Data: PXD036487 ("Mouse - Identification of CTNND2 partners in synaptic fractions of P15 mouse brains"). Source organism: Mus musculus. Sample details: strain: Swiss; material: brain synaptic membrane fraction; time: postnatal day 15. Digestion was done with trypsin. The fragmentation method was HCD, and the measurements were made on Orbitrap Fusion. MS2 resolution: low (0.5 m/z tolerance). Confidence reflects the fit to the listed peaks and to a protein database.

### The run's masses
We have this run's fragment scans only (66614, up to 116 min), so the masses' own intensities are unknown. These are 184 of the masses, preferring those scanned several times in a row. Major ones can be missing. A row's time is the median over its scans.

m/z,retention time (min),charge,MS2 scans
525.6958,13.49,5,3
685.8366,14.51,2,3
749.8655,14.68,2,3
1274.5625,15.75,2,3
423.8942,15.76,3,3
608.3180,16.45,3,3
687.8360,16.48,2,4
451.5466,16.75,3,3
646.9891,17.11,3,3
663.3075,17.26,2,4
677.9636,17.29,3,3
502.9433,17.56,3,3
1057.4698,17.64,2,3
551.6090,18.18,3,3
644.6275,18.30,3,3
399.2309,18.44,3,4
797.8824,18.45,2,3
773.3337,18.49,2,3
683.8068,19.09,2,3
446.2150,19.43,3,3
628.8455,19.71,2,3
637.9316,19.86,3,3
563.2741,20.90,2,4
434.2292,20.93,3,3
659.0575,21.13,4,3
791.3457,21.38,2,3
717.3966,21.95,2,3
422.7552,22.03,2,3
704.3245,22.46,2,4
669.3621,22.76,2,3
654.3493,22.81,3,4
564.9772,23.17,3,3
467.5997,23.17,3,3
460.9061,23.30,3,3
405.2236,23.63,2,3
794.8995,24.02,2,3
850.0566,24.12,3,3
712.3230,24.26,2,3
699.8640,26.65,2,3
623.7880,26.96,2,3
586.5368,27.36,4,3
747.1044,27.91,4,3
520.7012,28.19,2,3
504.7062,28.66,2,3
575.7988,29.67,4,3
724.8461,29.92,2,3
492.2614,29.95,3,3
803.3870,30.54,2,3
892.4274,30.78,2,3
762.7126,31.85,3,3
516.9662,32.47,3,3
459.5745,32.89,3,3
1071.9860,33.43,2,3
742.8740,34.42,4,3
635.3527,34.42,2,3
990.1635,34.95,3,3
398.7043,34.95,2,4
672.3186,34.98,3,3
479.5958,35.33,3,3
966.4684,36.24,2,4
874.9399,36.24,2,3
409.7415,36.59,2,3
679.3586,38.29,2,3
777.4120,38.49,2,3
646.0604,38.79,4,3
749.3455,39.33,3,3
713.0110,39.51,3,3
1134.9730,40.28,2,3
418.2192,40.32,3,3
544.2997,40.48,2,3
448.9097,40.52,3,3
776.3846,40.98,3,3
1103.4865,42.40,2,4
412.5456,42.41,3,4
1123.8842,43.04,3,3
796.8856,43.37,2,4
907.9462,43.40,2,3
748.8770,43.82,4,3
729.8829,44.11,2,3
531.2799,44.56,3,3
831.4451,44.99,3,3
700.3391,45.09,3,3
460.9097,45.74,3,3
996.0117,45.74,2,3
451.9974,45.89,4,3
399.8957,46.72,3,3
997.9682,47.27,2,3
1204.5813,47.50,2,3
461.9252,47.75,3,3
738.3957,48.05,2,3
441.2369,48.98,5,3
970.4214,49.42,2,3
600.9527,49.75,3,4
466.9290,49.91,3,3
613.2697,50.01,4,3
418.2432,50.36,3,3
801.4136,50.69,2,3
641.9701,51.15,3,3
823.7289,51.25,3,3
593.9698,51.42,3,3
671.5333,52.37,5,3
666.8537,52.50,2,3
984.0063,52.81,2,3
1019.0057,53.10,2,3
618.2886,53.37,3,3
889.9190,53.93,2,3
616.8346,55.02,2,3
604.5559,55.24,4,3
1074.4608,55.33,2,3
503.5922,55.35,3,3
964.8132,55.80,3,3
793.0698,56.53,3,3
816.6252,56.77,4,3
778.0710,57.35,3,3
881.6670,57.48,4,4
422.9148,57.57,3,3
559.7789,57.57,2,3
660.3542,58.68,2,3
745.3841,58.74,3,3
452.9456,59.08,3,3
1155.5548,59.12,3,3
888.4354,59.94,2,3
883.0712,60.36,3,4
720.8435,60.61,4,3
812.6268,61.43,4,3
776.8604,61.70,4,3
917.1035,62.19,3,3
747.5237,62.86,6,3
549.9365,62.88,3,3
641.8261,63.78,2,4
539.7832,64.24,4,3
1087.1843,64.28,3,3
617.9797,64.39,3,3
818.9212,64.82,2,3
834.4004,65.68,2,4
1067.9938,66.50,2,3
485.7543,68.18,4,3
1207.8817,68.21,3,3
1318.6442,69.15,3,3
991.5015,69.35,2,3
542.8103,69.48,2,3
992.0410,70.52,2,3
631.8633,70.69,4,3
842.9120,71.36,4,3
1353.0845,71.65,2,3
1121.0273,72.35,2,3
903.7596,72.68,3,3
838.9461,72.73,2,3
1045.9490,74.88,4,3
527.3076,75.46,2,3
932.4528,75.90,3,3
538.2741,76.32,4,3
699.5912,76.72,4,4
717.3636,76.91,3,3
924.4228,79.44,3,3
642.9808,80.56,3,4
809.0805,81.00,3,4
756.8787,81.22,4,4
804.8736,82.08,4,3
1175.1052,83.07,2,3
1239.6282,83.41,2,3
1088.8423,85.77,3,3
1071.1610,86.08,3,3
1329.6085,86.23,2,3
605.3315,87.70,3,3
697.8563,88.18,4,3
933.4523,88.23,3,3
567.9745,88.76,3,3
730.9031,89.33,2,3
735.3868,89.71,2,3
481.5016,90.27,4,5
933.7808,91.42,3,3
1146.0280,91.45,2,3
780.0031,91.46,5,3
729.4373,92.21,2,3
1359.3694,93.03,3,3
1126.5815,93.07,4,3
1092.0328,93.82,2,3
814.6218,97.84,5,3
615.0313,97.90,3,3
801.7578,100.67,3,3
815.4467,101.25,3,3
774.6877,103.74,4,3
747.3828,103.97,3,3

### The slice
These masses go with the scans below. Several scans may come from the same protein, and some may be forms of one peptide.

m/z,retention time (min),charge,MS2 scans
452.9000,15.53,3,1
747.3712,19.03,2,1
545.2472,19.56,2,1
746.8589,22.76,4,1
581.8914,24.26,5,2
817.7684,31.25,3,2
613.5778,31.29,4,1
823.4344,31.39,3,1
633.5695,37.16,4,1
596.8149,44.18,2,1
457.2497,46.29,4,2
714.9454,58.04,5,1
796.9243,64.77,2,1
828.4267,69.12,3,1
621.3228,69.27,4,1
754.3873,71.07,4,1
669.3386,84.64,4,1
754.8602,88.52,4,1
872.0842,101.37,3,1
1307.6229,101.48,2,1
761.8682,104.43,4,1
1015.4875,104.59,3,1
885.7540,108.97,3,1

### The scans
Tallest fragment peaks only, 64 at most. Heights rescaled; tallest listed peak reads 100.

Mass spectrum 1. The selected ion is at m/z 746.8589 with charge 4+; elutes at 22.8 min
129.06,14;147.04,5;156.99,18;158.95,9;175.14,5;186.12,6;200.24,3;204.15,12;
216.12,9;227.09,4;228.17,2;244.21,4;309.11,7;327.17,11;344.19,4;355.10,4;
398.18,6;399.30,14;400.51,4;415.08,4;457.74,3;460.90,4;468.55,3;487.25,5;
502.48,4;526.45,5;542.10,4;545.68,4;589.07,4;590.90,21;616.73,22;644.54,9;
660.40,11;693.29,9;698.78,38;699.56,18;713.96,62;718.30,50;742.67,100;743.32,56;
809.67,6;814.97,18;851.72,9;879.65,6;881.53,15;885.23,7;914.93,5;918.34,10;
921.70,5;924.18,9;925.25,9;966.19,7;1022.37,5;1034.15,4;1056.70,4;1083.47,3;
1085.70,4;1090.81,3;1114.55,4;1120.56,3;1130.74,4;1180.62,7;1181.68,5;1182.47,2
Best hit: QSQAQSKPTT[+79.9663]PEKAELPNGDHAQSGLGK
Confidence: 0.55
Other candidates: QSQAQS[+79.9663]KPTTPEKAELPNGDHAQSGLGK (0.30); QSQAQSKPT[+79.9663]TPEKAELPNGDHAQSGLGK (0.05)
Identified fragments under the best match: y1-H2O 129.06; y1 147.04; y2-H2O 186.12; y2 204.15; b2 216.12; b3-NH3 327.17; b3 344.19; b4-NH3 398.18; y8²⁺ 399.30; b4 415.08; y12²⁺ 590.90; y18³⁺ 616.73; y19-H3PO4³⁺ 644.54; y7 660.40; precursor-H2O⁴⁺ 742.67; y21³⁺ or b21-H3PO4³⁺ 743.32; y23³⁺ 814.97; y25³⁺ 881.53; y26³⁺ or y18²⁺ 924.18; y19-H3PO4²⁺ 966.19; y11 1083.47; b10-NH3 1120.56; y12 1180.62; y12 iso1 1181.68

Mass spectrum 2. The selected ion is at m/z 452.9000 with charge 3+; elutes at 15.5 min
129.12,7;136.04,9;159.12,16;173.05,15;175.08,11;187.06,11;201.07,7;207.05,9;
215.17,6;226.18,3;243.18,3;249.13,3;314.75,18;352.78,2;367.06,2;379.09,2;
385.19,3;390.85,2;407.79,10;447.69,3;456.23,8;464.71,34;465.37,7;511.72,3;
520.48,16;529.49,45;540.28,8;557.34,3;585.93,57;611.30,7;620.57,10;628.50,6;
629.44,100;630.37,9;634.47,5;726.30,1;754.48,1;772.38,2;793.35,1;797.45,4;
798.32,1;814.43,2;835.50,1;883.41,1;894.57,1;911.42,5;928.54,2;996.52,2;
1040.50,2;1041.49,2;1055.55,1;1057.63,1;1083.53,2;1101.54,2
Best hit: VSLENGEAPRER
Confidence: 0.99
Identified fragments: a2 159.12; y1 175.08; b2 187.06; y5²⁺ 314.75; y7²⁺ 407.79; y8²⁺ 464.71; y9-H2O²⁺ 520.48; y9²⁺ 529.49; y4-NH3 540.28; y4 557.34; y10²⁺ 585.93; y5-NH3 611.30; y11-H2O²⁺ 620.57; y5 628.50; y11²⁺ 629.44; y7-NH3 797.45; y7-NH3 iso1 798.32; y7 814.43; y8-NH3 911.42; y8 928.54; y9-NH3 1040.50; y9-NH3 iso1 1041.49

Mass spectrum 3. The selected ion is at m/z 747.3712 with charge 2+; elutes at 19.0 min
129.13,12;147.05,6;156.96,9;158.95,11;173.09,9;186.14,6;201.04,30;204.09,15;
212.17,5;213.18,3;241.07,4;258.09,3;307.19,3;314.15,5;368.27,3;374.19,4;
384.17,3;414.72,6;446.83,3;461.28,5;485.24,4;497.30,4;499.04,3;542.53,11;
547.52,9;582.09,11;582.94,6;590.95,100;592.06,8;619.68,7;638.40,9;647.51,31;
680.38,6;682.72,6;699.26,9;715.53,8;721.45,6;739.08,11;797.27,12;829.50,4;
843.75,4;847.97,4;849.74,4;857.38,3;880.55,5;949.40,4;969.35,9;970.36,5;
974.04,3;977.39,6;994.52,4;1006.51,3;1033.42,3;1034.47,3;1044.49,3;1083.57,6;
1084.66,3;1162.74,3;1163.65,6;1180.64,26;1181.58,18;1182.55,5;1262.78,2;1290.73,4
Best hit: AELPNGDHAQSGLGK
Confidence: 0.99
Identified fragments: y1-H2O 129.13; y1 147.05; a2 173.09; y2-H2O 186.14; b2 201.04; y2 204.09; b3 314.15; y4 374.19; y5 461.28; y10²⁺ 485.24; a5 497.30; y11²⁺ 542.53; b6 582.09; y12²⁺ 590.95; y13-H2O²⁺ 638.40; y13²⁺ 647.51; y8 797.27; y10 969.35; y10 iso1 970.36; b10 1033.42; y11 1083.57; y11 iso1 1084.66; y12 1180.64; y12 iso1 1181.58; b13 1290.73

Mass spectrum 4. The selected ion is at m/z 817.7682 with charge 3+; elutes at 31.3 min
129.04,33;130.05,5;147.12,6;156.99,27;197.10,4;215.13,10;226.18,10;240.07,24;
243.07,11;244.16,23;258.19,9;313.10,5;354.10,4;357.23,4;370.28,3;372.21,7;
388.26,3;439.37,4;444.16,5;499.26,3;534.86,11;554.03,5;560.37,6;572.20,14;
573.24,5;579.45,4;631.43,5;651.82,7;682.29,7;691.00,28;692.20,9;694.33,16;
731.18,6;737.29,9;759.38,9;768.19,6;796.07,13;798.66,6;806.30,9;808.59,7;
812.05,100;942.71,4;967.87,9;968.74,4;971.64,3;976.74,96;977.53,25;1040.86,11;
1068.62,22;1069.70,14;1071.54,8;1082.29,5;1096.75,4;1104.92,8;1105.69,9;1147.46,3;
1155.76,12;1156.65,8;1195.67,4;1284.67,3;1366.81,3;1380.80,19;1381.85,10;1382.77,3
Best hit: ELEKPMQSKPQSPVIQATAGSPK
Confidence: 0.99
Identified fragments: y1-H2O 129.04; y1 147.12; a2 215.13; y2-H2O 226.18; b2 243.07; y2 244.16; y3-H2O 313.10; b3-H2O 354.10; y4-H2O 370.28; b3 372.21; y4 388.26; y11²⁺ 534.86; y6 560.37; y7 631.43; y14²⁺ 691.00; y20³⁺ 694.33; y21³⁺ 737.29; y8 759.38; y16²⁺ 798.66; precursor-H2O³⁺ 812.05; y10 971.64; y19²⁺ 976.74; y20²⁺ 1040.86; y11 1068.62; y11 iso1 1069.70; b9 1071.54; y12 1155.76; y12 iso1 1156.65; y14 1380.80; y14 iso1 1381.85

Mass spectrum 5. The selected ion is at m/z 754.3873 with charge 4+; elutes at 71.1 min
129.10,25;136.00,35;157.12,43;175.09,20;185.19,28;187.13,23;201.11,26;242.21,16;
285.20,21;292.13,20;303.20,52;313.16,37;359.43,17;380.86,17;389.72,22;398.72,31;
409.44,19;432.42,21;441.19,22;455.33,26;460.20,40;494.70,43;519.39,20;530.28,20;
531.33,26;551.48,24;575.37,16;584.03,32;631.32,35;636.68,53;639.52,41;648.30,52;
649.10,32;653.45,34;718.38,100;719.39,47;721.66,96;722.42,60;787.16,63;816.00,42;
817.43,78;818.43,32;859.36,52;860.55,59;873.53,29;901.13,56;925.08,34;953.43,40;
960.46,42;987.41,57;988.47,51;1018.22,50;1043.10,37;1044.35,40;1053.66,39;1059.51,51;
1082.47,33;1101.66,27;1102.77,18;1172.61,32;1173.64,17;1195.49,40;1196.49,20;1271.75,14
Best hit: EGSLKGHSLAGEEFMGLGLGNLVSGGVDKR
Confidence: 0.99
Identified fragments: y1-H2O 157.12; y1 175.09; b2 187.13; y2-H2O 285.20; y2 303.20; b8²⁺ 398.72; y8²⁺ 409.44; b9²⁺ 455.33; y11²⁺ 551.48; b12²⁺ 584.03; y6 631.32; b13²⁺ 648.30; y7 718.38; y7 iso1 719.39; y15²⁺ 721.66; y16²⁺ 787.16; b16²⁺ 816.00; y8 817.43; y8 iso1 818.43; y17²⁺ 860.55; b18²⁺ 901.13; y18²⁺ 925.08; y20²⁺ 1018.22; b21²⁺ 1043.10; y10 1044.35; y21²⁺ 1053.66; y11 1101.66; y11 iso1 1102.77; y13 1271.75

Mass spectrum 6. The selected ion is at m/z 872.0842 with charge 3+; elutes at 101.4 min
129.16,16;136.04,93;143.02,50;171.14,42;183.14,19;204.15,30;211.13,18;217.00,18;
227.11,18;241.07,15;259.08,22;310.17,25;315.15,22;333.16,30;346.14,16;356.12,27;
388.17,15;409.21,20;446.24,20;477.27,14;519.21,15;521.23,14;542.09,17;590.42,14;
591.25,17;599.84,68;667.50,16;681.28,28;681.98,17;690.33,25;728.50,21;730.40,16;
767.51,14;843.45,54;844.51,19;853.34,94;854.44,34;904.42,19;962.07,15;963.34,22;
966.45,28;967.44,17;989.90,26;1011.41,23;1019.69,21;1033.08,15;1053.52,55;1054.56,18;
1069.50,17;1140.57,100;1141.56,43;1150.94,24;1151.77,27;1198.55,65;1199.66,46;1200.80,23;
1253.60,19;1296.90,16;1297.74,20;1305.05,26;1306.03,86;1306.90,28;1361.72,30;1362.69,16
Best hit: GINDSKDLPEEYLSSIYDEIEGK
Confidence: 0.99
Identified fragments: y1-H2O 129.16; imm(Y) 136.04; a2 or b3²⁺ 143.02; b2 171.14; y2 204.15; y3-H2O 315.15; y3 333.16; y4 446.24; b11²⁺ 599.84; b12²⁺ 681.28; y6 690.33; b7 730.40; b8 843.45; b8 iso1 844.51; y7 853.34; y7 iso1 854.44; b17²⁺ 963.34; y8 966.45; y8 iso1 967.44; y9 1053.52; y9 iso1 1054.56; b10 1069.50; y10 1140.57; b11 1198.55; b11 iso1 1199.66; y11 1253.60; b12 1361.72; b12 iso1 1362.69

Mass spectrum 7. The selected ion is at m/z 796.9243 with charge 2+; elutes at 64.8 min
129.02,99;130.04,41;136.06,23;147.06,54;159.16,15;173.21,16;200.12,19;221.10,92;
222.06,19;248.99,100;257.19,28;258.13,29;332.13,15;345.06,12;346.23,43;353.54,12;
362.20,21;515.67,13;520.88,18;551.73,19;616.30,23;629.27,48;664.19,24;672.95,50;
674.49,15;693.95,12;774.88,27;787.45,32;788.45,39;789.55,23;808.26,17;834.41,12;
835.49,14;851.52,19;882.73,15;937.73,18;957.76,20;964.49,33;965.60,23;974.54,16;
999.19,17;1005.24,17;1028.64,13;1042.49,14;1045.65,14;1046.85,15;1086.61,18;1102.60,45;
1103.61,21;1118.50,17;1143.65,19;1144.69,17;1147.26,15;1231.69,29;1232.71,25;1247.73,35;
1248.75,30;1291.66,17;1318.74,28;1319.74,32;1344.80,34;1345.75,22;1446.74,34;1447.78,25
Best hit: TFLEGFRLPGEAQK
Confidence: 0.99
Identified fragments: y1-H2O 129.02; y1 147.06; a2 221.10; b2 248.99; y2-H2O 257.19; y2-NH3 258.13; y3 346.23; b3 362.20; y11²⁺ 616.30; y6 629.27; y12²⁺ 672.95; precursor-H2O²⁺ 787.45; b7-NH3 834.41; b7 851.52; b8 964.49; b8 iso1 965.60; y9-NH3 1028.64; y9 1045.65; y10 1102.60; y10 iso1 1103.61; b10 1118.50; y11 1231.69; y11 iso1 1232.71; b11 1247.73; b11 iso1 1248.75; b12 1318.74; y12 1344.80; y12 iso1 1345.75; b13 1446.74; b13 iso1 1447.78

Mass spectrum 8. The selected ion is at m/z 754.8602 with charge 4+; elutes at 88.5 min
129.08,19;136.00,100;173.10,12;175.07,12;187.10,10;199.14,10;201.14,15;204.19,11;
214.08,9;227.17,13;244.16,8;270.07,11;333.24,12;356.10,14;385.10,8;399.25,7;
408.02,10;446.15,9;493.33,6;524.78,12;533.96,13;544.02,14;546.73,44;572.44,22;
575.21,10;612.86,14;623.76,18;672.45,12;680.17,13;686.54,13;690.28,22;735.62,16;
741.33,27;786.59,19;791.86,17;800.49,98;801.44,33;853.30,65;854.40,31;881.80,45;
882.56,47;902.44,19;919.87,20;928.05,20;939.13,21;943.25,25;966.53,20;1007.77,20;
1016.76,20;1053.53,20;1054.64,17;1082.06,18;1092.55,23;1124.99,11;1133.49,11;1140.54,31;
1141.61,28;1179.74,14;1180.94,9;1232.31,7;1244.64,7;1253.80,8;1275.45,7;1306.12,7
Best hit: MNRGINDSKDLPEEYLSSIYDEIEGK selected as M+1
Confidence: 0.99
Identified fragments: y1-H2O 129.08; imm(Y) 136.00; y2-NH3 187.10; y2 204.19; y3 333.24; b3-NH3 385.10; y4 446.15; b5 572.44; y5 575.21; b6 686.54; y6 690.28; b14²⁺ 800.49; y7 853.30; y7 iso1 854.40; b15²⁺ 881.80; y16²⁺ 943.25; y8 966.53; b18-H2O²⁺ or b9 1016.76; y9 1053.53; y9 iso1 1054.64; b19²⁺ 1082.06; y10 1140.54; b11 1244.64; y11 1253.80

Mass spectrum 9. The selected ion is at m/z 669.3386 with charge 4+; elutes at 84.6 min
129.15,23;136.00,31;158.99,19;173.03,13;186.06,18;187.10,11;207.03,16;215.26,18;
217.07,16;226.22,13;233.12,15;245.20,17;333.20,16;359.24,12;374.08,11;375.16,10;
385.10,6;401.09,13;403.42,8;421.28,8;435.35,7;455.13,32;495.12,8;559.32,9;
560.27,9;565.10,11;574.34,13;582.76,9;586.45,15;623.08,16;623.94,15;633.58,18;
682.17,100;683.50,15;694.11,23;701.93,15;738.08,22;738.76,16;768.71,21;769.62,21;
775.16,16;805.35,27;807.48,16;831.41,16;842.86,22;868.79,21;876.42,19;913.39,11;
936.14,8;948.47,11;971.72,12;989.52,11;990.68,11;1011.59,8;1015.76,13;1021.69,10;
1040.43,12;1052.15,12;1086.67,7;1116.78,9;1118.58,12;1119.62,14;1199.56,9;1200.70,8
Best hit: ANFIEADKYFLPFELACQSKSPR
Confidence: 0.99
Identified fragments: imm(Y) 136.00; b2 186.06; b3 333.20; y3 359.24; y7²⁺ 403.42; y12³⁺ 455.13; y5 574.34; y11²⁺ 633.58; y12²⁺ 682.17; y13²⁺ 738.76; y7 805.35; y8 876.42; y9 989.52; y10 1118.58; b10 1199.56; b10 iso1 1200.70

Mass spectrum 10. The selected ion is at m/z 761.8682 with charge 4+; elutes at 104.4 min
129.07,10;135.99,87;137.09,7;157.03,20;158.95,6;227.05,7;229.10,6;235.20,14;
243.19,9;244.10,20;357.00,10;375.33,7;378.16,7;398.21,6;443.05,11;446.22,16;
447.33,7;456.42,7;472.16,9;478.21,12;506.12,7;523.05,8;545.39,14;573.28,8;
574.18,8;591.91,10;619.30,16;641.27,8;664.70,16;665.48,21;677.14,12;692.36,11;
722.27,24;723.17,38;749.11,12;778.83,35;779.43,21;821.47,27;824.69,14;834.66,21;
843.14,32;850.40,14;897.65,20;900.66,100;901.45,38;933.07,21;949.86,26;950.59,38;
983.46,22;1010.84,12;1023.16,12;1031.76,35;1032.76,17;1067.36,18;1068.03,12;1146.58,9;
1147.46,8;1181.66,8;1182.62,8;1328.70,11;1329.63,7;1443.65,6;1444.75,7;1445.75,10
Best hit: FNKEVMYAYVDQLDFCEKEFVSALR
Confidence: 0.99
Identified fragments: imm(Y) 135.99; y1-H2O 157.03; b2-H2O 244.10; b6²⁺ 375.33; y4 446.22; y4 iso1 447.33; y5 545.39; b9²⁺ 574.18; y6 692.36; y12²⁺ 722.27; y13²⁺ 778.83; y7 821.47; y14²⁺ 843.14; y15²⁺ 900.66; b8 983.46; y17²⁺ 1031.76; y18²⁺ 1067.36; b9 1146.58; b9 iso1 1147.46; y10 1181.66; y11 1328.70; y11 iso1 1329.63; y12 1443.65; y12 iso1 1444.75

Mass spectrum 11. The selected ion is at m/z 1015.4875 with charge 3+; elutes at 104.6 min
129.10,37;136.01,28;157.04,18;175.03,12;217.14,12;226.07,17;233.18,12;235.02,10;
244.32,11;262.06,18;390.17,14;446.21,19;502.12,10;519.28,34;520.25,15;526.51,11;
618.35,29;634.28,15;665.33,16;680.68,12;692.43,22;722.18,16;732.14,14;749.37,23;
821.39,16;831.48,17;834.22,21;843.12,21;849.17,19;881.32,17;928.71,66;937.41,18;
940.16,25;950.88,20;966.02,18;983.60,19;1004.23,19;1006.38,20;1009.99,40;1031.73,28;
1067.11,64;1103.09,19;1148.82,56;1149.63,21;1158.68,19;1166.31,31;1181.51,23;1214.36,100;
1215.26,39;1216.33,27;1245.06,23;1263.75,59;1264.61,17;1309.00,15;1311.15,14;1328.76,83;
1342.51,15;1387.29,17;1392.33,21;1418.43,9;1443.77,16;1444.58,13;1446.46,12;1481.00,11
Same neutral mass as scan 10, in a different charge state and at about the same time. Recurring here: scan 10's y6, y7, y10, y11, y12, y14²⁺, y17²⁺ and y18²⁺.
Best hit: FNKEVMYAYVDQLDFCEKEFVSALR
Confidence: 0.99
Identified fragments: imm(Y) 136.01; y1-H2O 157.04; y1 175.03; b2 262.06; b3 390.17; y4 446.21; b4 519.28; b4 iso1 520.25; b5 618.35; y6 692.43; b6 749.37; y7 821.39; y14²⁺ 843.12; y23³⁺ 928.71; b8 983.60; y17²⁺ 1031.73; y18²⁺ 1067.11; y19²⁺ 1148.82; y10 1181.51; y20²⁺ 1214.36; y21²⁺ 1263.75; y11 1328.76; y23²⁺ 1392.33; y12 1443.77; y12 iso1 1444.58

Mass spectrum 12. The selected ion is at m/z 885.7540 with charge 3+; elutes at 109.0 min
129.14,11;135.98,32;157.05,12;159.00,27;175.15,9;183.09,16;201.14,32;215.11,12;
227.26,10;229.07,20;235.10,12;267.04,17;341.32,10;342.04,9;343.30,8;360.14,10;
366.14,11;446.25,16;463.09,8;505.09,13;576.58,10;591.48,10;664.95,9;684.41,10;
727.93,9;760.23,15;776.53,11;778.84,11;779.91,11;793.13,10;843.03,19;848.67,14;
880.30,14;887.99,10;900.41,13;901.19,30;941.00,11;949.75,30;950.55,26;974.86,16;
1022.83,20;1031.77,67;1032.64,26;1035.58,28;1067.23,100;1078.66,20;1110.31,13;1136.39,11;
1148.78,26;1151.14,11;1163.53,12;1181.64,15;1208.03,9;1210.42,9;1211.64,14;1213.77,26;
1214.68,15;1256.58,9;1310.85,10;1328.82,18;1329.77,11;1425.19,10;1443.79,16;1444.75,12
Against scan 11, this peptide measures about 389.20 Da lighter. Shared peaks include that scan's y1, y4, y10, y11, y12, y17²⁺, y18²⁺ and y19²⁺. Moved by the same mass: that scan's b5 to 229.07 (b2 here), b6 to 360.14 (b3 here).
Best hit: EVMYAYVDQLDFCEKEFVSALR
Confidence: 0.99
Identified fragments: imm(Y) 135.98; y1 175.15; a2 201.14; b2 229.07; y3-H2O 341.32; b3 360.14; y4 446.25; y10²⁺ 591.48; y13²⁺ 778.84; y14²⁺ or y21³⁺ 843.03; y15²⁺ 900.41; y8 949.75; y17²⁺ 1031.77; y18²⁺ 1067.23; y9 1078.66; y19²⁺ 1148.78; y10 1181.64; y11 1328.82; y11 iso1 1329.77; y12 1443.79; y12 iso1 1444.75

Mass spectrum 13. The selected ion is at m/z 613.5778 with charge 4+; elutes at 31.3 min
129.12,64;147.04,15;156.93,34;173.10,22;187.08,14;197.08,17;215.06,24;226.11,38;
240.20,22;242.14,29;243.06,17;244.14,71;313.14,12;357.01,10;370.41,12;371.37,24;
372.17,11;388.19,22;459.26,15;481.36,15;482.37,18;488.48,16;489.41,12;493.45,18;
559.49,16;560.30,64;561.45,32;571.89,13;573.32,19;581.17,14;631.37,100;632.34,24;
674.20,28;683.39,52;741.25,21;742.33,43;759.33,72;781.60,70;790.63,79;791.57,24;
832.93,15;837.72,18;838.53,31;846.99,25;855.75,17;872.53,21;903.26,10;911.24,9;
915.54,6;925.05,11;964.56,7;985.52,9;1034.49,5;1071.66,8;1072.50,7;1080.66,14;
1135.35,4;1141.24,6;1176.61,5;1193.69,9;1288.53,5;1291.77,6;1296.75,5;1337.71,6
Same neutral mass as scan 4, in a different charge state and at about the same time. Shared peaks include that scan's b9, y1, y2, y4, y6, y7 and y8.
Best hit: ELEKPMQSKPQSPVIQATAGSPK
Confidence: 0.99
Identified fragments: y1-H2O 129.12; y1 147.04; a2 215.06; y2-H2O 226.11; y2 244.14; y3-H2O 313.14; y4 388.19; y5 459.26; y6 560.30; y6 iso1 561.45; y7 631.37; y7 iso1 632.34; b12-H2O²⁺ 683.39; b13²⁺ or y8-H2O 741.25; y8-NH3 742.33; y8 759.33; b14-H2O²⁺ 781.60; b14²⁺ 790.63; b15²⁺ 846.99; y9 872.53; b16²⁺ 911.24; a8 915.54; b9 1071.66; b11 1296.75

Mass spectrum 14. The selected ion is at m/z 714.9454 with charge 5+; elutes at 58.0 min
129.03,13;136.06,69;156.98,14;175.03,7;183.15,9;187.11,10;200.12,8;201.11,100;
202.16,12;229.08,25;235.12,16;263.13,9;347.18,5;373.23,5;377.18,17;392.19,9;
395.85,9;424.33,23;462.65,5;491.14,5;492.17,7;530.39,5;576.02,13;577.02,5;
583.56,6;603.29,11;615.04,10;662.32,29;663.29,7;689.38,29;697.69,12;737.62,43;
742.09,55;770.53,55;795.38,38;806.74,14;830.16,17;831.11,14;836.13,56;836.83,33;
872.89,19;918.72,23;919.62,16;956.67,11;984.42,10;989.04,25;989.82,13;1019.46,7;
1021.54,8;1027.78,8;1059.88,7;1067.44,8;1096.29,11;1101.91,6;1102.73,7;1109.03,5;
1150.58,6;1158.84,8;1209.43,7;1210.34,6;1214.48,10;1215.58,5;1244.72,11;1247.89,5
Best hit: DLYVNPNHQATLGQERLPDQEMGDGKGLDMAR selected as M+2
Confidence: 0.98
Identified fragments: imm(Y) 136.06; y1-H2O 156.98; y1 175.03; a2 201.11; b2 229.08; y3 377.18; b3 392.19; y7²⁺ 395.85; y8²⁺ 424.33; b4 491.14; y4 492.17; y11²⁺ 576.02; y6 662.32; y6 iso1 663.29; y22³⁺ 806.74; y23³⁺ 830.16; y24³⁺ 872.89; y25³⁺ or b16²⁺ 918.72; y26³⁺ 956.67; y27³⁺ or b27³⁺ 989.04; y10 1019.46; y20²⁺ 1101.91; y11 1150.58; y21²⁺ 1158.84; y23²⁺ 1244.72

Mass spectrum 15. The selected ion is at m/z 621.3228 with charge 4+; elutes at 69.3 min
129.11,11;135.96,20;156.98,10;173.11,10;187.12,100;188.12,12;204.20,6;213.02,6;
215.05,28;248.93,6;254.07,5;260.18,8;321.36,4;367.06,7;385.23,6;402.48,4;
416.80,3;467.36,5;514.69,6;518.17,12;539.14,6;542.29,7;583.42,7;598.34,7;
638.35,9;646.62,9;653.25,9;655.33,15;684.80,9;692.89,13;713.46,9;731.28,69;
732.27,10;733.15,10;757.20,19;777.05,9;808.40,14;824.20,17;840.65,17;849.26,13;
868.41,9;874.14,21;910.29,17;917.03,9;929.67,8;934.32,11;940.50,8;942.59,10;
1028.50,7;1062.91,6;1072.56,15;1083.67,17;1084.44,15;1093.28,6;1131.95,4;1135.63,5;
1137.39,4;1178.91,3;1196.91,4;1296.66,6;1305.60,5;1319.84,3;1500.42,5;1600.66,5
Best hit: TLITVAHTDGNYLGNSWHEILK
Confidence: 0.90
Identified fragments: y1-H2O 129.11; imm(Y) 135.96; a2 187.12; b2 215.05; y2 260.18; y9²⁺ 542.29; b15-H2O²⁺ 777.05; y6-NH3 808.40; y15²⁺ 874.14; y16²⁺ 942.59; y9 1083.67

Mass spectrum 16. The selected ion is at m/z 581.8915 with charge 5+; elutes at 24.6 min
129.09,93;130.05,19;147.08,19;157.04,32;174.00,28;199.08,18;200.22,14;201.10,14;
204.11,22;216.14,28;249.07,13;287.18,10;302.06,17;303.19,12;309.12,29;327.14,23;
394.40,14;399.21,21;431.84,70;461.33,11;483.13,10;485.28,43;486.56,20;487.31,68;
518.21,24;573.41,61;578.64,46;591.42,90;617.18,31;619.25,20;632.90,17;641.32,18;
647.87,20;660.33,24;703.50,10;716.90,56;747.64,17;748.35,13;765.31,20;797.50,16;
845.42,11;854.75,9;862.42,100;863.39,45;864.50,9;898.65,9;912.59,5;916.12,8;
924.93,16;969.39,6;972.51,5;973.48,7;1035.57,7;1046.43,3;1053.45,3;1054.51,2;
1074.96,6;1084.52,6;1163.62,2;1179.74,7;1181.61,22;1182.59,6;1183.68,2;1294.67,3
Relative to scan 3, this peptide measures about 1411.69 Da heavier. Recurring here: that scan's y1, y2, y5, y8, y10, y10²⁺, y12²⁺ and y13²⁺.
Best hit: QSQAQSKPTTPEKAELPN[+0.9840]GDHAQSGLGK
Confidence: 0.98
Identified fragments: y1-H2O 129.09; y1 147.08; b2-NH3 199.08; y2 204.11; b2 216.14; b3-NH3 327.14; y8²⁺ 399.21; y5 461.33; y10²⁺ 485.28; precursor-H2O⁵⁺ 578.64; y12²⁺ 591.42; y18³⁺ 617.18; y13²⁺ 647.87; y7 660.33; y14-H2O²⁺ 703.50; y21³⁺ 716.90; y15²⁺ 748.35; y8 797.50; y9 912.59; y18-H2O²⁺ 916.12; y18²⁺ 924.93; y10 969.39; y21²⁺ 1074.96; y11 1084.52; y12-H2O 1163.62; y12 1181.61; y12 iso1 1182.59; y13 1294.67

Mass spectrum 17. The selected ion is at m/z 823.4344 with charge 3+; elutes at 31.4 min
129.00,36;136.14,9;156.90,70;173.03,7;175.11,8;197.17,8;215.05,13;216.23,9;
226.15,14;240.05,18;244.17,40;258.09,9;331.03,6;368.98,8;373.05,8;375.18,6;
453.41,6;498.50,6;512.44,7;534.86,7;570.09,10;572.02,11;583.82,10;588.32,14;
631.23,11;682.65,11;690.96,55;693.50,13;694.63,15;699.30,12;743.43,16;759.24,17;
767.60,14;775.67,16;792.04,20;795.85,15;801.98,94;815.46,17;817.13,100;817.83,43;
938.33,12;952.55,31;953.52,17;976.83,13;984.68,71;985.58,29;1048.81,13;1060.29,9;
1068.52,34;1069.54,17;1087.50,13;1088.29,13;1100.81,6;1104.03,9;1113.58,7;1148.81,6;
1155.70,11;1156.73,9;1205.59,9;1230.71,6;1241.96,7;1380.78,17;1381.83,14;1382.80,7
Best hit: ELEKPM[+15.9949]QSKPQSPVIQATAGSPK selected as M+1
Confidence: 0.98
Identified fragments: y1-H2O 129.00; a2 215.05; y2-H2O 226.15; y2 244.17; y3 331.03; b6²⁺ 373.05; y11²⁺ 534.86; y7 631.23; y14²⁺ 690.96; y8 759.24; precursor-H2O³⁺ 817.13; y19²⁺ 984.68; y20²⁺ 1048.81; b20-H2O²⁺ 1060.29; y11 1068.52; y11 iso1 1069.54; b9 1087.50; y21²⁺ 1113.58; y12 1155.70; y12 iso1 1156.73; y14 1380.78; y14 iso1 1381.83

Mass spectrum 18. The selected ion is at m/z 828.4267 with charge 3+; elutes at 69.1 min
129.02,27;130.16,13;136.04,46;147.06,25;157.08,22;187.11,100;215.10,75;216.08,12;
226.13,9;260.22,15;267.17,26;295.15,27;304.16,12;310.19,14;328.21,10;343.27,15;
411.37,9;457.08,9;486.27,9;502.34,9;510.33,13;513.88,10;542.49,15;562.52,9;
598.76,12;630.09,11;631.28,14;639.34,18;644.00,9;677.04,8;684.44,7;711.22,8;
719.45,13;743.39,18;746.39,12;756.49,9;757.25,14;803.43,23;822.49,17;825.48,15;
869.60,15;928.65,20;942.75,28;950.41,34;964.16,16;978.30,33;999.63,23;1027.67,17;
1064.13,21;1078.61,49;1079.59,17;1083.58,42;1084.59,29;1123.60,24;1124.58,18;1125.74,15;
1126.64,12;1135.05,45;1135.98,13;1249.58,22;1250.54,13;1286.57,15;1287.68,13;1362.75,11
Compared with scan 15, the neutral mass is about 1.00 Da heavier. The peaks in common include that scan's b2, y2, y9 and y9²⁺.
Best hit: TLITVAHTDGN[+0.9840]YLGNSWHEILK
Confidence: 0.70
Other candidates: TLITVAHTDGNYLGNSWHEILK selected as M+1 (0.15); TLITVAHTDGNYLGN[+0.9840]SWHEILK (0.05)
Identified fragments under the best match: imm(Y) 136.04; y1 147.06; a2 187.11; b2 215.10; y2 260.22; b3-H2O 310.19; b3 328.21; y4 502.34; b5-H2O 510.33; y8²⁺ 513.88; y9²⁺ 542.49; y10²⁺ 598.76; y5 639.34; y20³⁺ or y13-H2O²⁺ 757.25; precursor-H2O³⁺ 822.49; y6 825.48; y17²⁺ 978.30; y19²⁺ 1078.61; y9 1083.58; y9 iso1 1084.59; y20²⁺ 1135.05

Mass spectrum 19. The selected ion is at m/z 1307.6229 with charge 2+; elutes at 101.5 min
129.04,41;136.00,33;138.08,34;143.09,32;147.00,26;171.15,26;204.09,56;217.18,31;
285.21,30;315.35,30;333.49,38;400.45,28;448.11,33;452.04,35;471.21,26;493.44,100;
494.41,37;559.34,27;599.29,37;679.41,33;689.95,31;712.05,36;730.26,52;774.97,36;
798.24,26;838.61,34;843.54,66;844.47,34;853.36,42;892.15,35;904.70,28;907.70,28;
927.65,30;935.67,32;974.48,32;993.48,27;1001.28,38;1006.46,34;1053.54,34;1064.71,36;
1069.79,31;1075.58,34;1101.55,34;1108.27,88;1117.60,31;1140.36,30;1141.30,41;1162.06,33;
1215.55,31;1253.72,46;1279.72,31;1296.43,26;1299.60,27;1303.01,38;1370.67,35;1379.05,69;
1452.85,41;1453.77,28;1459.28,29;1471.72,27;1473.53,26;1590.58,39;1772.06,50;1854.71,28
Same neutral mass as scan 6, in a different charge state and at about the same time. The peaks in common include that scan's b8, b10, y2, y3, y7, y9, y10 and y11.
Best hit: GINDSKDLPEEYLSSIYDEIEGK
Confidence: 0.99
Identified fragments: imm(Y) 136.00; a2 143.09; y1 147.00; b2 171.15; y2 204.09; b3 285.21; y3-H2O 315.35; y3 333.49; b4 400.45; b7 730.26; b8 843.54; b8 iso1 844.47; y7 853.36; y9 1053.54; y18²⁺ 1064.71; b10 1069.79; y19²⁺ 1108.27; y10 1140.36; y11 1253.72; precursor-NH3²⁺ 1299.60; y15 1772.06

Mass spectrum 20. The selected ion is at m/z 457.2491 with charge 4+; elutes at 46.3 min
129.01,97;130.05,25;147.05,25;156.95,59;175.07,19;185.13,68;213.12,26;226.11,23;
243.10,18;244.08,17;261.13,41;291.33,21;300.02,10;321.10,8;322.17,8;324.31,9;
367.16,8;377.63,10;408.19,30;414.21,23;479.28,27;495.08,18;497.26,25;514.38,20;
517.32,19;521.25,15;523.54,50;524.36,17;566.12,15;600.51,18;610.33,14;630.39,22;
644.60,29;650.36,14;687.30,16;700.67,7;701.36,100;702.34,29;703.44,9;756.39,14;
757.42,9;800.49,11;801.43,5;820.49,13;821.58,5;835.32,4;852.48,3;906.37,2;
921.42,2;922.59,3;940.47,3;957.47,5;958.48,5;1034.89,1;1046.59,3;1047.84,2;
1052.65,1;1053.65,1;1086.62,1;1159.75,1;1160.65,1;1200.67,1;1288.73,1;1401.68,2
Best hit: QQKEIIEHGIELFNK
Confidence: 0.99
Identified fragments: y1-H2O or b2²⁺ 129.01; y1 147.05; y2-H2O 243.10; y2 261.13; b3-H2O 367.16; y3 408.19; y8²⁺ 479.28; b4-NH3 497.26; b4 514.38; y4 521.25; b9-H2O²⁺ 523.54; y10²⁺ 600.51; b5-NH3 610.33; b11-H2O²⁺ 644.60; y5 650.36; b12-H2O²⁺ or b12-NH3²⁺ 701.36; y7 820.49; y7 iso1 821.58; b7-NH3 852.48; y8-NH3 940.47; y8 957.47; b9-NH3 1046.59; y9 1086.62

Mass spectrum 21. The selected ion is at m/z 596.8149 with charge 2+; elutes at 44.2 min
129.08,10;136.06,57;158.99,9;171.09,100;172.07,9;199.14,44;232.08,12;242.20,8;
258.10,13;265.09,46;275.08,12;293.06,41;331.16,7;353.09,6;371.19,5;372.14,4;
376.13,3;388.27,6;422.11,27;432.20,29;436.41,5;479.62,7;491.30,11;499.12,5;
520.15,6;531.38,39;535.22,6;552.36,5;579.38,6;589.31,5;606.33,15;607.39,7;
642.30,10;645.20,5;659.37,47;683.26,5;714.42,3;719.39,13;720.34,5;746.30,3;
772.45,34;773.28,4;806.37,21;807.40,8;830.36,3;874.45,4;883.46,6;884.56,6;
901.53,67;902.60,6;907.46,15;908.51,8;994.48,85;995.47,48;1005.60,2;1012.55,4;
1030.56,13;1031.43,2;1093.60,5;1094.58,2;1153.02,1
Best hit: VVSTSLDCLQK
Confidence: 0.99
Identified fragments: y1-H2O 129.08; a2 171.09; b2 199.14; a3 or y2-NH3 258.10; y2 275.08; y3-NH3 371.19; y3 388.27; y4 491.30; y5-NH3 589.31; y5 606.33; y5 iso1 607.39; y6 719.39; y6 iso1 720.34; y7 806.37; y7 iso1 807.40; y8 907.46; y8 iso1 908.51; y9 994.48; y9 iso1 995.47; y10 1093.60; y10 iso1 1094.58

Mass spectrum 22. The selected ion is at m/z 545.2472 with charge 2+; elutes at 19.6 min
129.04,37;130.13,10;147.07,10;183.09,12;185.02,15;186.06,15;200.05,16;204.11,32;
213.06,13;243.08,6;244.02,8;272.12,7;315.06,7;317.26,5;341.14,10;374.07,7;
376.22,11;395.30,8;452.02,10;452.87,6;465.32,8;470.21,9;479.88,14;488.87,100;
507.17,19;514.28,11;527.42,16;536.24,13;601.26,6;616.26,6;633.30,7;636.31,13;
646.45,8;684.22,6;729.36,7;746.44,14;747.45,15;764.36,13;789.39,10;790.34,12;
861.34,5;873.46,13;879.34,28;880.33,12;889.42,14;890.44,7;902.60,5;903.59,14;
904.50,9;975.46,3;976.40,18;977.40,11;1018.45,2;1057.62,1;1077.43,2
Best hit: LPDQEMGDGK
Confidence: 0.99
Identified fragments: y1-H2O 129.04; y1 147.07; a2 183.09; y2 204.11; y4 376.22; y9-H2O²⁺ 479.88; y9²⁺ 488.87; y5 507.17; precursor-H2O²⁺ 536.24; y6 636.31; y7 764.36; y8-H2O 861.34; y8 879.34; y8 iso1 880.33; y9 976.40; y9 iso1 977.40

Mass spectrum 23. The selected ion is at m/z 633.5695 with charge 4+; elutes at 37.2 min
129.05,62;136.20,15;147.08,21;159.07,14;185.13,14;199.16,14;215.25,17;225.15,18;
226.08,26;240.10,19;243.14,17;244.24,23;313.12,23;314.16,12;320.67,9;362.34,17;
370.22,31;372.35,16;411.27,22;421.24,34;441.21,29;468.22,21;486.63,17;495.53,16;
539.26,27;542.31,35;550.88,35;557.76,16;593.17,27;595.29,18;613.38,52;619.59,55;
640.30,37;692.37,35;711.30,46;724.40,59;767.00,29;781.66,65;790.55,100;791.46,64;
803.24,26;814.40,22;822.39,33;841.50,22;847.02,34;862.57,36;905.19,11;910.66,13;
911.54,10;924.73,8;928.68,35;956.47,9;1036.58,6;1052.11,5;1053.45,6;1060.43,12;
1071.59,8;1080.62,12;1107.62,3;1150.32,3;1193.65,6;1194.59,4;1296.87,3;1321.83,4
Relative to scan 4, the neutral mass is about 79.97 Da heavier. Shared peaks include scan 4's b2, b3, b9, y1 and y2. Moved by the same mass, divided by the ion's charge: that scan's y4 to 468.22, y6 to 640.30, y7 to 711.30, y20²⁺ to 1080.62.
Best hit: ELEKPMQSKPQSPVIQATAGS[+79.9663]PK
Confidence: 0.98
Identified fragments: y1-H2O 129.05; y1 147.08; a2 215.25; b2-H2O 225.15; y2-H2O or b2-NH3 226.08; b2 243.14; y2 244.24; y3-H3PO4 313.12; y6²⁺ 320.67; y4-H3PO4 370.22; b3 372.35; y3 411.27; y5-H3PO4 441.21; y4 468.22; y5 539.26; y6-H3PO4 542.31; y7-H3PO4 613.38; y6 640.30; b12²⁺ 692.37; y7 711.30; b14-H2O²⁺ 781.66; b14²⁺ 790.55; b15²⁺ 847.02; b20-H2O²⁺ 1052.11; b9-H2O 1053.45; b9 1071.59; y20²⁺ 1080.62; b11 1296.87

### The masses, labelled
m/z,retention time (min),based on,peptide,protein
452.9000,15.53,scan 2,VSLENGEAPRER,Arfgef2
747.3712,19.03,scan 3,AELPNGDHAQSGLGK,Arfgef2
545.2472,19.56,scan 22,LPDQEMGDGK,Arfgef2
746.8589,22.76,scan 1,QSQAQSKPTT[+79.9663]PEKAELPNGDHAQSGLGK (site uncertain),Arfgef2
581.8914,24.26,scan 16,QSQAQSKPTTPEKAELPN[+0.9840]GDHAQSGLGK,Arfgef2
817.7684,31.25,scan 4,ELEKPMQSKPQSPVIQATAGSPK,Arfgef2
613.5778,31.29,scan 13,ELEKPMQSKPQSPVIQATAGSPK,Arfgef2
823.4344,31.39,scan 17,ELEKPM[+15.9949]QSKPQSPVIQATAGSPK selected as M+1,Arfgef2
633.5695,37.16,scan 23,ELEKPMQSKPQSPVIQATAGS[+79.9663]PK,Arfgef2
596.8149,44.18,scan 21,VVSTSLDCLQK,Arfgef2
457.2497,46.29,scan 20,QQKEIIEHGIELFNK,Arfgef2
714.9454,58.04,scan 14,DLYVNPNHQATLGQERLPDQEMGDGKGLDMAR selected as M+2,Arfgef2
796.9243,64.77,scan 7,TFLEGFRLPGEAQK,Arfgef2
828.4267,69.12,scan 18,TLITVAHTDGN[+0.9840]YLGNSWHEILK (modification uncertain),Arfgef2 (or a close relative)
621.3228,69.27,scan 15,TLITVAHTDGNYLGNSWHEILK,Arfgef2 (or a close relative)
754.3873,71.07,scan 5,EGSLKGHSLAGEEFMGLGLGNLVSGGVDKR,Arfgef2
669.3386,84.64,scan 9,ANFIEADKYFLPFELACQSKSPR,Arfgef2
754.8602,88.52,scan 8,MNRGINDSKDLPEEYLSSIYDEIEGK selected as M+1,Arfgef2
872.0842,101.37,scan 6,GINDSKDLPEEYLSSIYDEIEGK,Arfgef2
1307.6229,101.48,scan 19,GINDSKDLPEEYLSSIYDEIEGK,Arfgef2
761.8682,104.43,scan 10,FNKEVMYAYVDQLDFCEKEFVSALR,Arfgef2
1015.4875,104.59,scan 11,FNKEVMYAYVDQLDFCEKEFVSALR,Arfgef2
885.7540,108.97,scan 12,EVMYAYVDQLDFCEKEFVSALR,Arfgef2

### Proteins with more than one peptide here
- Scans 1, 2, 3, 4, 5, 6, 7, 8, 9, 10, 11, 12, 13, 14, 15, 16, 17, 18, 19, 20, 21, 22 and 23: 16 peptides of Brefeldin A-inhibited guanine nucleotide-exchange protein 2 (Arfgef2, A2A5R2). These scans cover residues 60-93, 207-229, 235-274, 587-618, 649-663, 710-748, 807-832, 980-1001 and 1029-1058 of its 1792 residues. 1 of the peptides could also come from a close relative.